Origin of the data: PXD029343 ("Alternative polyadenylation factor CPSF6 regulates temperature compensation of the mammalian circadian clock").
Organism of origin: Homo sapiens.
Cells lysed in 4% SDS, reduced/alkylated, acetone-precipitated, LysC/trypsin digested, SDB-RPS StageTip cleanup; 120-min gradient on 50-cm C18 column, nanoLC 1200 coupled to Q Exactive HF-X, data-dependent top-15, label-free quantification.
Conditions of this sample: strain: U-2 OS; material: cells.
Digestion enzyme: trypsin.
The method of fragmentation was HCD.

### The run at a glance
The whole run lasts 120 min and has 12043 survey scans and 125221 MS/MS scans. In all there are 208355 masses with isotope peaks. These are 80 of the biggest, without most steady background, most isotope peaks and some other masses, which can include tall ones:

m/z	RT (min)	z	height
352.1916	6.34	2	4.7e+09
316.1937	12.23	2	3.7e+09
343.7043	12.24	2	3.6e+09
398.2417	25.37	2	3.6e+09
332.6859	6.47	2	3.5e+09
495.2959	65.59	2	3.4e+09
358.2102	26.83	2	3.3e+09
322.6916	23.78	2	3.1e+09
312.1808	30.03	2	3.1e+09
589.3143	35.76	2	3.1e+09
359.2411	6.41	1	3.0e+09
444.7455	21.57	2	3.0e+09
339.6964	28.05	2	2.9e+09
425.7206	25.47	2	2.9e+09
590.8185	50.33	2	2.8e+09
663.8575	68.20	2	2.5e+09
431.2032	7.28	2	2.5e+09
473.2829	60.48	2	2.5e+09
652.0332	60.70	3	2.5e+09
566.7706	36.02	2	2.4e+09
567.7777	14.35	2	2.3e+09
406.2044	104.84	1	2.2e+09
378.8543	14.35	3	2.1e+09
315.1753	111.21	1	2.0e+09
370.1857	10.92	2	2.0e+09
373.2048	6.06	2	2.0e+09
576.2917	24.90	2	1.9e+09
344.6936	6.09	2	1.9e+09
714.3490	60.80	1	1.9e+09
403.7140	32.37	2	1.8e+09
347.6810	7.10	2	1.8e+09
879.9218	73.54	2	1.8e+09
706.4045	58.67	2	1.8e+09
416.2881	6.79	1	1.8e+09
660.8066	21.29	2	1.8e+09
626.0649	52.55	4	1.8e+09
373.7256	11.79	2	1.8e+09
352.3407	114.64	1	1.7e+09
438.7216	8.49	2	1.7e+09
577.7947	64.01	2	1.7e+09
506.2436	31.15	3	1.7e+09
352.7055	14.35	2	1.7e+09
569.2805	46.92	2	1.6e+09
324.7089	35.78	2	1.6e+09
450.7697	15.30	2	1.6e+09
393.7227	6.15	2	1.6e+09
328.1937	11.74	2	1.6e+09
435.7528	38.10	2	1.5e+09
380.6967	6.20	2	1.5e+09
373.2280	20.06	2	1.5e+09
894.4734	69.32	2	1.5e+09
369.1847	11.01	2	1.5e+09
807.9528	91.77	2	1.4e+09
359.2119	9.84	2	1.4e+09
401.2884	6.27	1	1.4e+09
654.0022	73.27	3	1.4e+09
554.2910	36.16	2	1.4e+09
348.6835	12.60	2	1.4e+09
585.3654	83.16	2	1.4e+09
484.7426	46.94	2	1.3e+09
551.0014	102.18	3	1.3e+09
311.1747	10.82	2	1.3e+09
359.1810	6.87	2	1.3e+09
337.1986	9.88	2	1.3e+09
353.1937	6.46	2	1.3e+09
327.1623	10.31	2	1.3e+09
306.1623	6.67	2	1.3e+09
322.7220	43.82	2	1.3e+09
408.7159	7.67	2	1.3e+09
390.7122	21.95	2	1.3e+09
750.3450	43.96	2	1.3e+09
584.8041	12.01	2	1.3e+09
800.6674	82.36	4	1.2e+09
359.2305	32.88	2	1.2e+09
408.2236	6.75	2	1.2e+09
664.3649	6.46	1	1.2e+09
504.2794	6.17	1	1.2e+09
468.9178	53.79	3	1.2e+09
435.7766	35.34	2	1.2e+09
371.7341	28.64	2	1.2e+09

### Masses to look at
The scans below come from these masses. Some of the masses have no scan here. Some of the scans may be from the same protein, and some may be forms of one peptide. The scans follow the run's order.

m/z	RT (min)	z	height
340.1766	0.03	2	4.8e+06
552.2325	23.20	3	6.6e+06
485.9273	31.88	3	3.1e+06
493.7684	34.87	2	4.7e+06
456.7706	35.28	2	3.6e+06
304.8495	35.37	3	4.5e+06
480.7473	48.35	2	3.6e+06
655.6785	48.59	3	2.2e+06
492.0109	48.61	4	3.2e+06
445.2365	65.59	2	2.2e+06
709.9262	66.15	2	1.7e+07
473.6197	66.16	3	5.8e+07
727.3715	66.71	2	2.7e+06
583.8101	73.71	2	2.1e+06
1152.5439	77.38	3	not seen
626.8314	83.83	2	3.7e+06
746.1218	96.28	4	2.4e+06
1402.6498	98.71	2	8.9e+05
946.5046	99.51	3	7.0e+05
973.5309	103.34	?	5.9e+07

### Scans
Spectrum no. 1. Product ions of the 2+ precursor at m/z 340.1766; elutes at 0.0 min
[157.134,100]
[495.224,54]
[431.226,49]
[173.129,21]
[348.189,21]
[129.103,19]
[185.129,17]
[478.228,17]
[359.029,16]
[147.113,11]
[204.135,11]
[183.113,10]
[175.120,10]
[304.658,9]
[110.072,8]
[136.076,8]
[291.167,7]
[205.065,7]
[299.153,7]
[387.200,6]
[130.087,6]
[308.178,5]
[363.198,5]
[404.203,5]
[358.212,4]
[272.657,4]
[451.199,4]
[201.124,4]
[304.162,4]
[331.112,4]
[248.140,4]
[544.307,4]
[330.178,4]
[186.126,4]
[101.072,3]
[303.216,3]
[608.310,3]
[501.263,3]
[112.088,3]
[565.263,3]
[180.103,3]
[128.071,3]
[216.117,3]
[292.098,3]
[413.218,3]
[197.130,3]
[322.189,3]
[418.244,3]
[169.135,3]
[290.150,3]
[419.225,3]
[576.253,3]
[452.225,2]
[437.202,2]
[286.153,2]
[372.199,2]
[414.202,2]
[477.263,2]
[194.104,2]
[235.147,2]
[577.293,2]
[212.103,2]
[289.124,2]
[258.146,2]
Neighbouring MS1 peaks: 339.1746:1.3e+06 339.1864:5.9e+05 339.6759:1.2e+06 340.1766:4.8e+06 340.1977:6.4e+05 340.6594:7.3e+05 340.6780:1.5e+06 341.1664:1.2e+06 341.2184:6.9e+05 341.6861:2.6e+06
Identified fragments: 129.103 y1-H2O+, 130.087 y1-NH3+, 147.113 y1+, 157.134 a2+, 185.129 b2+, 186.126 y2-H2O+, 204.135 y2+, 205.065 internal-M[Oxidation]G, 272.657 y6-CH4SO++, 291.167 y3+, 292.098 internal-M[Oxidation]GS, 304.658 y6++, 308.178 precursor-CH4SO++, 330.178 y4-H2O+, 348.189 y4+, 431.226 y5-CH4SO+, 495.224 y5+, 544.307 y6-CH4SO+, 608.310 y6+
ID: AIM[Oxidation]GSGK
ID confidence: near certain, 99%
From: Spermine synthase (SMS, P52788)

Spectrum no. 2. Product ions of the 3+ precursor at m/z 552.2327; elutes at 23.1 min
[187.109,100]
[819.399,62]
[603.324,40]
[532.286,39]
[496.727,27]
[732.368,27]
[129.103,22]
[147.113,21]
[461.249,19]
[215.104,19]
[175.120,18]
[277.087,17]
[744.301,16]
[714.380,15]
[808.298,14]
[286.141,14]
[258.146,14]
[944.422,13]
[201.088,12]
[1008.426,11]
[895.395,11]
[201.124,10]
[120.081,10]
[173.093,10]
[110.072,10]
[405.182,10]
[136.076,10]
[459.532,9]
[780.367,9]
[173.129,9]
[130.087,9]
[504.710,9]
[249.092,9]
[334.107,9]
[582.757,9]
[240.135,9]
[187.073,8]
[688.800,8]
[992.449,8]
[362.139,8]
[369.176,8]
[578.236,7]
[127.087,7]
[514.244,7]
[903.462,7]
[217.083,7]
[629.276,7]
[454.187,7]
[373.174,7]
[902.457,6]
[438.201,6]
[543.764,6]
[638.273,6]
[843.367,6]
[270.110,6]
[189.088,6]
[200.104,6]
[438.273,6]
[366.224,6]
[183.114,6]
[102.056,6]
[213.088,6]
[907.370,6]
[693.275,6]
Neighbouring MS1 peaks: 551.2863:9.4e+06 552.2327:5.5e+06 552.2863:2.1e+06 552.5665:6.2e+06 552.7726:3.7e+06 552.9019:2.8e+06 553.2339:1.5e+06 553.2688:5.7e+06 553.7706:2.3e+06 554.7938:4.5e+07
Identified fragments: 102.056 immonium E, 110.072 immonium H, 129.103 y1-H2O+, 130.087 y1-NH3+, 147.113 y1+, 187.109 a2+, 215.104 b2+, 240.135 internal-GVT-H2O, 258.146 internal-GVT, 286.141 internal-EGV, 334.107 internal-M[Oxidation]EG, 362.139 b3+, 454.187 y7++, 504.710 y8++, 578.236 y4+, 582.757 y10++, 638.273 y11-H2O++, 693.275 y5+, 808.298 y6+, 907.370 y7+, 1008.426 y8+
ID: DVM[Oxidation]EGVTVDDHMM[Dioxidation]K
ID confidence: toss-up, 45%
Could also be: DVM[Oxidation]EGVTVDDHM[Dioxidation]MK (toss-up, 45%)
The peaks do not settle the modification site.
From: DBIRD complex subunit ZNF326 (ZNF326, Q5BKZ1)

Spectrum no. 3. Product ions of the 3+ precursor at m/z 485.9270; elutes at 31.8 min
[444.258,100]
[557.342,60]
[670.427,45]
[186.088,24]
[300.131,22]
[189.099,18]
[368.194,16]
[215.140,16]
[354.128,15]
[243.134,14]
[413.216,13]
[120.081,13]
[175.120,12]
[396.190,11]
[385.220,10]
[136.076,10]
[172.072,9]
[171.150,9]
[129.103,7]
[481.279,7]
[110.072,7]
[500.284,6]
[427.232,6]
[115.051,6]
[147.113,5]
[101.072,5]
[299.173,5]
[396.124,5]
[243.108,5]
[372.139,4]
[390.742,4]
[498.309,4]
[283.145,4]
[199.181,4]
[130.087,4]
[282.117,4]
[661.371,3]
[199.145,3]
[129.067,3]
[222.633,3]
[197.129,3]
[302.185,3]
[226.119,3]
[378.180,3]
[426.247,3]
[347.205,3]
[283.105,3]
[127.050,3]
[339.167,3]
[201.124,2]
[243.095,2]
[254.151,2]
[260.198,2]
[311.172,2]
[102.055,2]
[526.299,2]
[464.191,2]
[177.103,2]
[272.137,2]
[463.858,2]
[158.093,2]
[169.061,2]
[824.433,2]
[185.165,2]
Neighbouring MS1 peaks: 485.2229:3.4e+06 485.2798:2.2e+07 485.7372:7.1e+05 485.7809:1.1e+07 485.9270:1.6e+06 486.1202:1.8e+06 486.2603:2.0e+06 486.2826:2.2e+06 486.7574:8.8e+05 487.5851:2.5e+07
Identified fragments: 101.072 immonium Q, 110.072 immonium H, 129.103 y1-H2O+, 130.087 y1-NH3+, 136.076 immonium Y, 147.113 y1+, 171.150 a2+, 199.145 b2+, 385.220 y3-H2O+, 500.284 y4+
ID: VVLSDAYAHPQQK
ID confidence: very likely, 90%
From: Tumor necrosis factor receptor type 1-associated DEATH domain protein (TRADD, Q15628)
Probably co-isolated: GGGQIIPTAR (2+, m/z 485.28): 115.051 b2+, 172.072 b3+, 175.120 y1+, 300.131 b4+, 347.205 y3+, 413.216 b5+, 444.258 y4+, 526.299 b6+, 557.342 y5+, 670.427 y6+

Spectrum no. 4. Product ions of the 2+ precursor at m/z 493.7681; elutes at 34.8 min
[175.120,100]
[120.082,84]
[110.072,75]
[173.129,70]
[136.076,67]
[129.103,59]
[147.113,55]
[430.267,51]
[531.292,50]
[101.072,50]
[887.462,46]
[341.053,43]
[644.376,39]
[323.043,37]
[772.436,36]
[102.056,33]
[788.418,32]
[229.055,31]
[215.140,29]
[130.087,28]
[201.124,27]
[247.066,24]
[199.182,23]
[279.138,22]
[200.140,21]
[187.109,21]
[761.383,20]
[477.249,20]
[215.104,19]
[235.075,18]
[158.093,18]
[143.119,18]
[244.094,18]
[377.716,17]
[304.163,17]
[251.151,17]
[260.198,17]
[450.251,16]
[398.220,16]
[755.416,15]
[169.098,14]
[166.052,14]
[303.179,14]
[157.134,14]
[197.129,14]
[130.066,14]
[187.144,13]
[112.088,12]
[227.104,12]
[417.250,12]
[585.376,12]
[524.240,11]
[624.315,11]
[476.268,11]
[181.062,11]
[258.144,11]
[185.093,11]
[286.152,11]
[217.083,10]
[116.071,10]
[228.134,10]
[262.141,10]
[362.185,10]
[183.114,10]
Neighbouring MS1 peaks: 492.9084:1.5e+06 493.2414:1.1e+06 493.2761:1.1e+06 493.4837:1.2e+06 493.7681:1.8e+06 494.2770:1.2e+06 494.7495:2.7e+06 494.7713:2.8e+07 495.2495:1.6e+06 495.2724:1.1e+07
Identified fragments: 101.072 immonium Q, 102.056 immonium E, 112.088 immonium R-NH3, 158.093 y1-NH3+, 175.120 y1+, 187.109 a2+, 215.104 b2+, 286.152 y2-H2O+, 304.163 y2+, 377.716 y6-H2O++, 417.250 y3+, 531.292 y4+, 644.376 y5+, 755.416 y6-NH3+, 772.436 y6+, 887.462 y7+
ID: VDQLNLER
ID confidence: near certain, 99%
From: Phosphatidylinositol 3,4,5-trisphosphate 5-phosphatase 2 (INPPL1, O15357)

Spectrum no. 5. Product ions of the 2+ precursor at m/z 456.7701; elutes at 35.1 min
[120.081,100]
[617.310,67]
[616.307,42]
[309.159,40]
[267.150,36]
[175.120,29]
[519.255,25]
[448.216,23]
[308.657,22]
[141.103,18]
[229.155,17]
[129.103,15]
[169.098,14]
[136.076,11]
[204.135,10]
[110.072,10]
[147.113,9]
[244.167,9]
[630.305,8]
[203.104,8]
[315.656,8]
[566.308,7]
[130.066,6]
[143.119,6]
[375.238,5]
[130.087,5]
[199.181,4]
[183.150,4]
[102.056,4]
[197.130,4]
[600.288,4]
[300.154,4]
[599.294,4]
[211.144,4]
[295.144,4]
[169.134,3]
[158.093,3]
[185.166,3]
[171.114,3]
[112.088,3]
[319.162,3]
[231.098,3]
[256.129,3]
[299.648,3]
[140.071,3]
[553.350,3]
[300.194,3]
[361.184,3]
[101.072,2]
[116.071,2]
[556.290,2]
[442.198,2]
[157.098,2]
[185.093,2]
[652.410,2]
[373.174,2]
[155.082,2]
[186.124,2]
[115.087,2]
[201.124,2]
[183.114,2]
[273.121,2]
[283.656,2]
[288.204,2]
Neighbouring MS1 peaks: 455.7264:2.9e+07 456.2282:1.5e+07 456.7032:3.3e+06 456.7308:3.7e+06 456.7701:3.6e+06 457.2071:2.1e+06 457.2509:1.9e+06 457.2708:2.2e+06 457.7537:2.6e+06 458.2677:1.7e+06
Identified fragments: 110.072 immonium H, 129.103 y1-H2O+, 130.087 y1-NH3+, 136.076 immonium Y, 147.113 y1+, 186.124 y2-H2O+, 204.135 y2+, 300.194 y3-NH3+, 375.238 y7++, 553.350 y5+, 652.410 y6+
ID: YPVVHIGK
ID confidence: very likely, 90%
From: Procollagen-lysine,2-oxoglutarate 5-dioxygenase 2 (PLOD2, O00469)
Probably co-isolated: FFPASADR (2+, m/z 455.73): 175.120 y1+, 295.144 b2+, 361.184 y3+, 448.216 y4+, 519.255 y5+, 616.307 y6+

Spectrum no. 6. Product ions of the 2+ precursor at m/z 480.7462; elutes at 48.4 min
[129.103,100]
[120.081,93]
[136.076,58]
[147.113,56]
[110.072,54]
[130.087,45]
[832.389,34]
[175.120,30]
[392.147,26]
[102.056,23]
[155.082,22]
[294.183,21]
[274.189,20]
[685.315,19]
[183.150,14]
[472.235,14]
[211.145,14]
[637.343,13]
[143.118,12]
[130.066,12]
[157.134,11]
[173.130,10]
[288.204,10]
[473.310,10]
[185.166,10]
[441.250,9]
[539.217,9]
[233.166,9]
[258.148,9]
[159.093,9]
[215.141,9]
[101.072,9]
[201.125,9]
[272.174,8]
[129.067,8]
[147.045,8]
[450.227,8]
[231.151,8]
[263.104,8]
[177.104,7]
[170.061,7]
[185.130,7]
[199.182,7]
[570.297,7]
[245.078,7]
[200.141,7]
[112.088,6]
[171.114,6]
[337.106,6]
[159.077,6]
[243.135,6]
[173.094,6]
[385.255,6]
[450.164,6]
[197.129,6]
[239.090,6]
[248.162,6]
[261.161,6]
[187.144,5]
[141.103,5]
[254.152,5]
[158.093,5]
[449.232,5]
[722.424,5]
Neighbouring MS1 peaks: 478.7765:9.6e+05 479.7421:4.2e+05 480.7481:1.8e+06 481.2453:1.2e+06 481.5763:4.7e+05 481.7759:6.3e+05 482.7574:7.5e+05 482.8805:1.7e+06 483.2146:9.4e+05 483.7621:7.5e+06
Identified fragments: 102.056 immonium E, 120.081 immonium F, 129.103 y1-H2O+, 130.087 y1-NH3+, 147.113 y1+, 294.183 y2+, 392.147 internal-FDE, 441.250 y3+, 472.235 precursor-NH3++, 539.217 internal-FDEF, 570.297 y4+, 685.315 y5+, 832.389 y6+
ID: KFDEFFK
ID confidence: near certain, 99%
From: Glypican-4 (GPC4, O75487)

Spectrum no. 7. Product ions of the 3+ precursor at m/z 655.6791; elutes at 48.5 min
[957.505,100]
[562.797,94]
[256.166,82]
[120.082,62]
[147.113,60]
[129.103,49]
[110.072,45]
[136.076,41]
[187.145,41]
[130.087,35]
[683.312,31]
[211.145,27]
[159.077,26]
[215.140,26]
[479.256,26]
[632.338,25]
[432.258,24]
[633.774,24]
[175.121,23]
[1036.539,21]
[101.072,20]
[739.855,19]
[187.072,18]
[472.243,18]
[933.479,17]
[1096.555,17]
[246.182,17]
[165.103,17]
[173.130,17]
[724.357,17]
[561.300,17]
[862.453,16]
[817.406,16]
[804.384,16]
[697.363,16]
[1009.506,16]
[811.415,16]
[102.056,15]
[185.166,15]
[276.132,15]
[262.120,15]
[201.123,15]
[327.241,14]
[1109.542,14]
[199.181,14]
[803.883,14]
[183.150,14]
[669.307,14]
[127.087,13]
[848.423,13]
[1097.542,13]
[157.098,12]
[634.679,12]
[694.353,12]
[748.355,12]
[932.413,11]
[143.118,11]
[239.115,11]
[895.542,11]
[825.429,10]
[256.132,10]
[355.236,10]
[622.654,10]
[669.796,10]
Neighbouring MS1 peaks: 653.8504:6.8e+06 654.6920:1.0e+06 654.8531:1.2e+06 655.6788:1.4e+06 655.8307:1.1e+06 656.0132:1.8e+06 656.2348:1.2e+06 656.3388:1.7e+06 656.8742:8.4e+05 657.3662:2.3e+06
Identified fragments: 101.072 immonium Q, 102.056 immonium E, 110.072 immonium H, 129.103 a2+, 130.087 y1-NH3+, 147.113 y1+, 157.098 b2+, 246.182 y2+, 355.236 internal-IQI, 622.654 y16+++, 633.774 b11++, 683.312 b12++, 739.855 b13++, 803.883 b14++, 804.384 b14++ 13C, 848.423 y14++, 933.479 y16++
ID: VGLTHTM[Oxidation]EHEDVIQIVK
ID confidence: near certain, 99%
From: Developmentally-regulated GTP-binding protein 2 (DRG2, P55039)

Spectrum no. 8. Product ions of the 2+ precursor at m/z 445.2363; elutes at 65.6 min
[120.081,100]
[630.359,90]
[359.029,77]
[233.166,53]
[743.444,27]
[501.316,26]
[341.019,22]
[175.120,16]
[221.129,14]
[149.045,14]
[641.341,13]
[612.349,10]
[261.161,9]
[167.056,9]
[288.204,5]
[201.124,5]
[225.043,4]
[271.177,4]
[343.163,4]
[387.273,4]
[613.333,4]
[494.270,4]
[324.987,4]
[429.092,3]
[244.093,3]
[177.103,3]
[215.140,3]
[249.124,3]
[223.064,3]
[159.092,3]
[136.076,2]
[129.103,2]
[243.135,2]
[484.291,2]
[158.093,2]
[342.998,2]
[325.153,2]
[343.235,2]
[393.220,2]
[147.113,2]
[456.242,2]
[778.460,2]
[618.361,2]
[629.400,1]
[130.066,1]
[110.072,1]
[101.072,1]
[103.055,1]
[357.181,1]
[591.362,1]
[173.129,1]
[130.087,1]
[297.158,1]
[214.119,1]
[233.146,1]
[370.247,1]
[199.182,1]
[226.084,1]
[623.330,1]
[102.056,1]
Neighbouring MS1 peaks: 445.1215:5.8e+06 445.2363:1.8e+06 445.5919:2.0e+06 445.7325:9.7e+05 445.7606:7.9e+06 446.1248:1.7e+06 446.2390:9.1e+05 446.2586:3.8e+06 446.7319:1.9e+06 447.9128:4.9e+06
Identified fragments: 120.081 immonium F, 158.093 y1-NH3+, 175.120 y1+, 221.129 a2+, 249.124 b2+, 393.220 y3+, 494.270 y4+, 623.330 y5-H2O+, 641.341 y5+
ID: TFFTFAR
ID confidence: toss-up, 55%
Could also be: NEMQVLR (long shot, 10%); other (long shot, 35%)
The evidence is split between these peptides.
From: Protein S100-A13 (S100A13, Q99584), if the peptide is right

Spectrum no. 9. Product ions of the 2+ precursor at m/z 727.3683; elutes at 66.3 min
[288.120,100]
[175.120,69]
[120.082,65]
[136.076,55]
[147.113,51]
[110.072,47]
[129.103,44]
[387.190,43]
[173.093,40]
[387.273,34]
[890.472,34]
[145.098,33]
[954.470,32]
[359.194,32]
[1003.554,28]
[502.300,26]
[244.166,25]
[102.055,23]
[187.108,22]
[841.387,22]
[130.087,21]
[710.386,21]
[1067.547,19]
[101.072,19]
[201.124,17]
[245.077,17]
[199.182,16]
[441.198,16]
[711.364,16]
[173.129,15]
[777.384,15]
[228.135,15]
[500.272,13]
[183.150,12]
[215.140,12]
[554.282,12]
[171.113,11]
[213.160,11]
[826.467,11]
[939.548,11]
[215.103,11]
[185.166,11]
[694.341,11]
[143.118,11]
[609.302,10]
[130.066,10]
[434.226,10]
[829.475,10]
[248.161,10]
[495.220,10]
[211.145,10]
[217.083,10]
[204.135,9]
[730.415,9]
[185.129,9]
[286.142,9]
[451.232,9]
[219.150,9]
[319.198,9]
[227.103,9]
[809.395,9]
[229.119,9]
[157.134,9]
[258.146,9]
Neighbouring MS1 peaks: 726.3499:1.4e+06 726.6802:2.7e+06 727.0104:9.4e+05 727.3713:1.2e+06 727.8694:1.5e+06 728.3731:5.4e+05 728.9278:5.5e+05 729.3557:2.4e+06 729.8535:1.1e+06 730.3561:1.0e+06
Identified fragments: 129.103 y1-H2O+, 130.087 y1-NH3+, 145.098 a2+, 147.113 y1+, 173.093 b2+, 248.161 y2+, 286.142 internal-ADV, 288.120 b3+, 319.198 y3+, 359.194 a4+, 387.190 b4+, 434.226 y4+, 500.272 b5+, 694.341 y6+, 777.384 y7-CH4SO+, 841.387 y7+, 890.472 y8-CH4SO+, 954.470 y8+, 1003.554 y9-CH4SO+, 1067.547 y9+
ID: TADVIIM[Oxidation]M[Oxidation]LDATK
ID confidence: near certain, 99%
From: Developmentally-regulated GTP-binding protein 2 (DRG2, P55039)

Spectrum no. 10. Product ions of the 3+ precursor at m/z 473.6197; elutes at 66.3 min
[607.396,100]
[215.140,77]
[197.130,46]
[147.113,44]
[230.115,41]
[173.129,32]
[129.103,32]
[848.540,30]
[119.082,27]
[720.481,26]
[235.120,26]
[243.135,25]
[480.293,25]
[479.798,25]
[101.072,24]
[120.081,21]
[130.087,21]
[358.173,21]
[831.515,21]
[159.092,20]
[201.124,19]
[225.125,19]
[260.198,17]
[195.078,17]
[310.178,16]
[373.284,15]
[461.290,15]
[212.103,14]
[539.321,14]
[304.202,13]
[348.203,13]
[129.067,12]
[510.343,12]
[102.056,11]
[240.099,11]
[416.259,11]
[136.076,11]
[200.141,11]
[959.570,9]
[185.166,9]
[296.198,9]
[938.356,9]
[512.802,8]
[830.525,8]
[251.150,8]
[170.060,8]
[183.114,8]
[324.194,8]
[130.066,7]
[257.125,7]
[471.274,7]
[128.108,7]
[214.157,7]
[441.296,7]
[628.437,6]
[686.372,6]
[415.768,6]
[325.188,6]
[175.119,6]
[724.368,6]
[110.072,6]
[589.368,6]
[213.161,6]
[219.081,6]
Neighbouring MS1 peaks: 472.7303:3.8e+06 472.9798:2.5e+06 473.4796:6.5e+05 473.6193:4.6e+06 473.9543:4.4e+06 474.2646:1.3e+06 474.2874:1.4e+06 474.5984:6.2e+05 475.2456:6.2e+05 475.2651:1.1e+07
Identified fragments: 101.072 immonium Q, 102.056 a1+, 110.072 immonium H, 129.103 y1-H2O+, 130.087 y1-NH3+, 147.113 y1+, 173.129 internal-VT-CO, 183.114 internal-VT-H2O, 185.166 internal-LV-CO, 201.124 internal-VT, 212.103 internal-TQ-H2O, 213.161 internal-LV, 215.140 a2+, 225.125 b2-H2O+, 230.115 internal-TQ, 235.120 internal-PH, 243.135 b2+, 251.150 internal-HL, 257.125 internal-QQ, 260.198 y2+, 304.202 y5++, 324.194 b3-H2O+, 348.203 internal-LPH, 358.173 internal-TQQ, 373.284 y3+, 416.259 y7-NH3++, 461.290 internal-LPHL, 480.293 y8-NH3++, 510.343 y4+, 539.321 y9++, 607.396 y5+, 720.481 y6+, 831.515 y7-NH3+, 848.540 y7+, 959.570 y8-NH3+
ID: ELVTQQLPHLLK
ID confidence: near certain, 99%
From: Protein S100-A13 (S100A13, Q99584)

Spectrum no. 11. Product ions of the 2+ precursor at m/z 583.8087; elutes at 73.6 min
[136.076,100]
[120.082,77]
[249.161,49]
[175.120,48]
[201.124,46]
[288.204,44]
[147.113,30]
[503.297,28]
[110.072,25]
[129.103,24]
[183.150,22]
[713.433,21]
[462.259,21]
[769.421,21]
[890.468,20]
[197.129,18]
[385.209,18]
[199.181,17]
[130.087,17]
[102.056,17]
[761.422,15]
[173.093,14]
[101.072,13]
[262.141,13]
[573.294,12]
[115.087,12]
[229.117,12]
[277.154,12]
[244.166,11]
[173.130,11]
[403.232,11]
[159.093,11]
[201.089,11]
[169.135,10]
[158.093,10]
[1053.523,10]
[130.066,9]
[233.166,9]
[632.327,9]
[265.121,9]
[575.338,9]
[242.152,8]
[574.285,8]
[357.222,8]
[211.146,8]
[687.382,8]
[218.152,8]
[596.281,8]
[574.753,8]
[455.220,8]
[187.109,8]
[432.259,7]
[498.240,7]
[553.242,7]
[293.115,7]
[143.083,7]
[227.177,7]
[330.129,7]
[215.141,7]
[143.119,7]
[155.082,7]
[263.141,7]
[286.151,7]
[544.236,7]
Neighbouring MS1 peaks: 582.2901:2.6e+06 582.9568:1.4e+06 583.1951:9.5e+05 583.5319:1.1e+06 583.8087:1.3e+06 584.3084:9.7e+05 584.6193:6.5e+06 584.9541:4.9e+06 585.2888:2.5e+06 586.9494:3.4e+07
Identified fragments: 102.056 immonium E, 129.103 y1-H2O+, 130.087 y1-NH3+, 136.076 immonium Y, 147.113 y1+, 159.093 immonium W, 249.161 a2+, 262.141 y2+, 277.154 b2+, 462.259 y4+, 575.338 y5+, 761.422 y6+, 890.468 y7+, 1053.523 y8+
ID: LYEWISIDK
ID confidence: near certain, 99%
From: Phosphatidylinositol 3,4,5-trisphosphate 5-phosphatase 2 (INPPL1, O15357)

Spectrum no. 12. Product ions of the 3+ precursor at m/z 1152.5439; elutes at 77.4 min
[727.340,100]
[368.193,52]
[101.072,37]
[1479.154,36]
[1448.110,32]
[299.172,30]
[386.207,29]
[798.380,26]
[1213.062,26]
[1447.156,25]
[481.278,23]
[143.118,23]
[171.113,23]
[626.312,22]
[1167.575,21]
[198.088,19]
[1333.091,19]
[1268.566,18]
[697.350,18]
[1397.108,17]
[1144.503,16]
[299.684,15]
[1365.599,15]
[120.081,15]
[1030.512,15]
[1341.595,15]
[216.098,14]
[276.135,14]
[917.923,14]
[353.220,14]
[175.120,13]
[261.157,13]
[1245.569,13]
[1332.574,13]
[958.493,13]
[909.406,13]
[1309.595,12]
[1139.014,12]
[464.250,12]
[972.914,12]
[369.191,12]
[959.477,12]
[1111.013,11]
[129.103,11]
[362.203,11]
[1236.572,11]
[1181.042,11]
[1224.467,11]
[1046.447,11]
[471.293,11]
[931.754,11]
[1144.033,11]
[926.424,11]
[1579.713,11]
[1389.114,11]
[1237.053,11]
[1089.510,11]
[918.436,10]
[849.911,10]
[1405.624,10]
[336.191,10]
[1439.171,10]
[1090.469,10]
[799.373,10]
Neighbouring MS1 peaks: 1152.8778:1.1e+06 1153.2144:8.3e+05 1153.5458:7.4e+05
Identified fragments: 101.072 immonium Q, 120.081 immonium F, 129.103 y1-H2O+, 143.118 a2+, 171.113 b2+, 198.088 internal-QS-H2O, 216.098 internal-QS, 261.157 y2+, 276.135 internal-FQ, 299.172 b3+, 362.203 y3+, 368.193 b4-H2O+, 386.207 b4+, 481.278 b5-H2O+, 626.312 y5+, 697.350 y6+, 909.406 y15-NH3++, 917.923 y15++, 1030.512 y9+, 1111.013 y19++, 1167.575 y10+, 1181.042 y21-CH4SO++, 1213.062 y21++, 1268.566 y22-NH3++, 1309.595 y23-CH4SO++, 1332.574 y23-H2O++, 1333.091 y23-NH3++, 1341.595 y23++, 1397.108 y24-NH3++, 1405.624 y24++, 1447.156 y25-CH4SO++, 1479.154 y25++, 1579.713 y13-NH3+
ID: GLQSIFQEQGM[Oxidation]AESVHTWQDHGYLATYTNK
ID confidence: near certain, 99%
From: Spermine synthase (SMS, P52788)

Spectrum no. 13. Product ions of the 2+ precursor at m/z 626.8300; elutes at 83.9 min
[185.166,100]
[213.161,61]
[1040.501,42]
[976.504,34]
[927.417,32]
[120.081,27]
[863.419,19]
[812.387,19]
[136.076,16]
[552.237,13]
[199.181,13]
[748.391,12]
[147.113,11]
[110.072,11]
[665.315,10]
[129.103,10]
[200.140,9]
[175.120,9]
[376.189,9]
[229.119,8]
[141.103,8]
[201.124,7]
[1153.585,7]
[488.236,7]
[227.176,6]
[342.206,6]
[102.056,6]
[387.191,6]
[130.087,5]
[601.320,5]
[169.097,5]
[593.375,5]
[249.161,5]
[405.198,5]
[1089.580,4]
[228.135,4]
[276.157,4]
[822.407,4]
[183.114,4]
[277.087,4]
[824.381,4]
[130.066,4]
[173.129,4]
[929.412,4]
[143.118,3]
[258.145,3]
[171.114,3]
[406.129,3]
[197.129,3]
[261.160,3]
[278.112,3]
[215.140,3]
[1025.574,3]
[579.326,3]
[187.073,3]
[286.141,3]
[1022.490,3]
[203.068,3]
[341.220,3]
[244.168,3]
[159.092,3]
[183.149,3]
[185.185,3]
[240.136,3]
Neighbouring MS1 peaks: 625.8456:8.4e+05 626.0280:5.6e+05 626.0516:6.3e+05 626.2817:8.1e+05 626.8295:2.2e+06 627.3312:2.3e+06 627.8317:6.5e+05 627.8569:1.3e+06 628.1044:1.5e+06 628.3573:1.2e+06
Identified fragments: 102.056 immonium E, 120.081 immonium F, 129.103 y1-H2O+, 130.087 y1-NH3+, 147.113 y1+, 185.166 a2+, 199.181 internal-LL-CO, 201.124 internal-LD-CO, 213.161 b2+, 227.176 internal-LL, 229.119 internal-LD, 258.145 y2-H2O+, 261.160 internal-FL, 276.157 y2+, 277.087 internal-M[Oxidation]E, 342.206 internal-LLD, 376.189 internal-LDF, 387.191 y3-H2O+, 405.198 y3+, 406.129 internal-M[Oxidation]EE, 488.236 y4-CH4SO+, 552.237 y4+, 601.320 y5-CH4SO+, 665.315 y5+, 748.391 y6-CH4SO+, 812.387 y6+, 863.419 y7-CH4SO+, 927.417 y7+, 976.504 y8-CH4SO+, 1022.490 y8-H2O+, 1040.501 y8+, 1089.580 y9-CH4SO+, 1153.585 y9+
ID: VLLDFLM[Oxidation]EEK
ID confidence: near certain, 99%
From: Gamma-tubulin complex component 2 (TUBGCP2, Q9BSJ2)

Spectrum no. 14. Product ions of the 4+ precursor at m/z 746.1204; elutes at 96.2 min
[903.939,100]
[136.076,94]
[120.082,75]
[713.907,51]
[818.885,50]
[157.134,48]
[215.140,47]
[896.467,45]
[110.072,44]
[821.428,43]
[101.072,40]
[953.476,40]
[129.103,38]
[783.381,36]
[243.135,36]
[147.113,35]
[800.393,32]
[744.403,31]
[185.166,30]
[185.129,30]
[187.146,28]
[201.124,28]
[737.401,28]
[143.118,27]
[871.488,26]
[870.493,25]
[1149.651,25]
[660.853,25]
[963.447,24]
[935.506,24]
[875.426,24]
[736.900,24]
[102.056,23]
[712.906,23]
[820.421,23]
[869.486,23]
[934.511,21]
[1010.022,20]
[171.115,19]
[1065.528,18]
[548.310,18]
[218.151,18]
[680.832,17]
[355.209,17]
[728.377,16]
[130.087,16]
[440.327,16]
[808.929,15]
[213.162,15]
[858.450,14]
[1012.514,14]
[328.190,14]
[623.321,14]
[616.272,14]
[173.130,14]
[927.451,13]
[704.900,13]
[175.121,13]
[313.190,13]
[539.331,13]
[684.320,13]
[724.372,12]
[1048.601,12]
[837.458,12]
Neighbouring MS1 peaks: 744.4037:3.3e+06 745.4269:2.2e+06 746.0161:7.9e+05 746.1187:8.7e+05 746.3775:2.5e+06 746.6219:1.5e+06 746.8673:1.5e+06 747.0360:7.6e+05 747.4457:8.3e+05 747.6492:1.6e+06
Identified fragments: no ion series assigned
ID: unassigned

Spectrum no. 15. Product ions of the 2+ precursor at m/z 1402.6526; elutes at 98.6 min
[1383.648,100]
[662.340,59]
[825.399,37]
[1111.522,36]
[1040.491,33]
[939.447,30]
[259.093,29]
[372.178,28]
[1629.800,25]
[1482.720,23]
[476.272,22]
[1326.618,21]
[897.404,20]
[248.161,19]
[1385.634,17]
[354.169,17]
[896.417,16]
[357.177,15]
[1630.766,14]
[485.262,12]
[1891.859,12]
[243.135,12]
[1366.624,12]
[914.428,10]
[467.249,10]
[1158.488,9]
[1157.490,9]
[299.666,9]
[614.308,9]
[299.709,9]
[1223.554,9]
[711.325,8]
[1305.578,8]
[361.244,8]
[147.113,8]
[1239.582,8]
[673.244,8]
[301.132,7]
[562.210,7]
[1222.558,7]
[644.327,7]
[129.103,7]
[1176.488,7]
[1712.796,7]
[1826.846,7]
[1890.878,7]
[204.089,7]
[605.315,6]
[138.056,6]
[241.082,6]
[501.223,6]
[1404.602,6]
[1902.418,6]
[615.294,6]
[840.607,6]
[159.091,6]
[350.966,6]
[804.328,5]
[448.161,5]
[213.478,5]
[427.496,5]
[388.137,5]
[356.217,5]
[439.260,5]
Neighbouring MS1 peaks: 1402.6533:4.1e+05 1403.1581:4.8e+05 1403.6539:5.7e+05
Identified fragments: 129.103 y1-H2O+, 147.113 y1+, 159.091 immonium W, 241.082 b2-H2O+, 243.135 internal-EI, 248.161 y2+, 259.093 b2+, 301.132 internal-NW, 354.169 b3-H2O+, 356.217 internal-EIL, 357.177 internal-LEN, 361.244 y3+, 372.178 b3+, 467.249 b4-H2O+, 476.272 y4+, 485.262 b4+, 562.210 internal-NWNM[Oxidation], 605.315 y5+, 614.308 b5+, 644.327 y6-H2O+, 662.340 y6+, 711.325 b6-NH3+, 825.399 y7+, 896.417 b7-H2O+, 897.404 b7-NH3+, 914.428 b7+, 939.447 y8+, 1040.491 y9+, 1111.522 y10+, 1157.490 b9-H2O+, 1158.488 b9-NH3+, 1222.558 y11-NH3+, 1223.554 y11-NH3+ 13C, 1239.582 y11+, 1326.618 y12+, 1366.624 y13-NH3+, 1383.648 y13+, 1404.602 b11-NH3+, 1482.720 y14+, 1629.800 y15+, 1890.878 y17+
ID: EEILENWNM[Oxidation]FVGSQATNYGEDLTK
ID confidence: near certain, 99%
From: Reticulocalbin-1 (RCN1, Q15293)

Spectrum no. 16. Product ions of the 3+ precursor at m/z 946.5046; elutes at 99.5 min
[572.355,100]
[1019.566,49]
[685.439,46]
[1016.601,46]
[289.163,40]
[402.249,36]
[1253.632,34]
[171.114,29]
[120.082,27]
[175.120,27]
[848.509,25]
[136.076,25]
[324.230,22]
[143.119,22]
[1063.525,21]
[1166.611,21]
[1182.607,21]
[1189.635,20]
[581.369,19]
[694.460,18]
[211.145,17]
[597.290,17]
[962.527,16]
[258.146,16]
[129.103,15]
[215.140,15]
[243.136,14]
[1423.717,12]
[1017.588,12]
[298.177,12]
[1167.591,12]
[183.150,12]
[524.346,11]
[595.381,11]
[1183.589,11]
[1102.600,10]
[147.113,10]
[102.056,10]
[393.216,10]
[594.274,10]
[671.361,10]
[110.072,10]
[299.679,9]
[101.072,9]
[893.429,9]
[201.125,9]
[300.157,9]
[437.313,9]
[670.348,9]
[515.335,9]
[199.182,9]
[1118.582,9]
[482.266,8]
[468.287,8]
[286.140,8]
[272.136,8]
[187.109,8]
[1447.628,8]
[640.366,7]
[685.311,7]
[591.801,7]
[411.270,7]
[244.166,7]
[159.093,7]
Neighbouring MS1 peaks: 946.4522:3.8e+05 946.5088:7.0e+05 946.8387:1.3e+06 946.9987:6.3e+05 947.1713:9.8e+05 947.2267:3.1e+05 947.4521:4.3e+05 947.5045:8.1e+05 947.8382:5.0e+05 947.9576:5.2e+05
Identified fragments: 102.056 immonium E, 136.076 immonium Y, 143.119 a2+, 171.114 b2+, 175.120 y1+, 183.150 internal-PL-CO, 187.109 internal-VS, 201.125 internal-LS, 211.145 internal-PL, 215.140 internal-LT, 258.146 b3+, 272.136 y2-NH3+, 289.163 y2+, 298.177 internal-SPL, 300.157 internal-EGL, 324.230 internal-PLL, 402.249 y3+, 437.313 internal-PLLL, 468.287 b5+, 515.335 y4+, 572.355 y5+, 581.369 b6+, 685.439 y6+, 694.460 b7+, 848.509 y7+, 1019.566 y9+, 1063.525 y20-H2O++, 1102.600 y10-CH4SO+, 1166.611 y10+, 1189.635 y11-CH4SO+, 1253.632 y11+
ID: AVSPLLLTTTNSSEGLSM[Oxidation]GNYIGLINR
ID confidence: near certain, 99%
From: Interferon-induced, double-stranded RNA-activated protein kinase (EIF2AK2, P19525)

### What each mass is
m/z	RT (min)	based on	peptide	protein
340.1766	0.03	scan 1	AIM[Oxidation]GSGK	SMS
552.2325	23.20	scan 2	DVM[Oxidation]EGVTVDDHMM[Dioxidation]K (site uncertain)	ZNF326
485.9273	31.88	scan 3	VVLSDAYAHPQQK	TRADD
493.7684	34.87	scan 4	VDQLNLER	INPPL1
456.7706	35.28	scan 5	YPVVHIGK	PLOD2
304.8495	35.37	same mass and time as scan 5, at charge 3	YPVVHIGK	PLOD2
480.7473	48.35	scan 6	KFDEFFK	GPC4
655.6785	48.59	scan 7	VGLTHTM[Oxidation]EHEDVIQIVK	DRG2
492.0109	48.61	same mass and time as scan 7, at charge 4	VGLTHTM[Oxidation]EHEDVIQIVK	DRG2
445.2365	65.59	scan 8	TFFTFAR (uncertain)	S100A13, if the peptide is right
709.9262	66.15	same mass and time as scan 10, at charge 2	ELVTQQLPHLLK	S100A13
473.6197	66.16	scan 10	ELVTQQLPHLLK	S100A13
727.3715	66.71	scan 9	TADVIIM[Oxidation]M[Oxidation]LDATK	DRG2
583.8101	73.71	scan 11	LYEWISIDK	INPPL1
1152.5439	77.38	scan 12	GLQSIFQEQGM[Oxidation]AESVHTWQDHGYLATYTNK	SMS
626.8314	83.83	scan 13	VLLDFLM[Oxidation]EEK	TUBGCP2
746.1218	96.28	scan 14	unknown	-
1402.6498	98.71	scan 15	EEILENWNM[Oxidation]FVGSQATNYGEDLTK	RCN1
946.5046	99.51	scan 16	AVSPLLLTTTNSSEGLSM[Oxidation]GNYIGLINR	EIF2AK2
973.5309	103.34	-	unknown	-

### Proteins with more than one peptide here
- Scans 1 and 12: 2 peptides of Spermine synthase (SMS, P52788). These scans cover residues 25-54 and 180-186 of its 366 residues.
- Scans 4 and 11: 2 peptides of Phosphatidylinositol 3,4,5-trisphosphate 5-phosphatase 2 (INPPL1, O15357). These scans cover residues 634-641 and 885-893 of its 1258 residues.
- Scans 7 and 9: 2 peptides of Developmentally-regulated GTP-binding protein 2 (DRG2, P55039). These scans cover residues 139-151 and 347-363 of its 364 residues.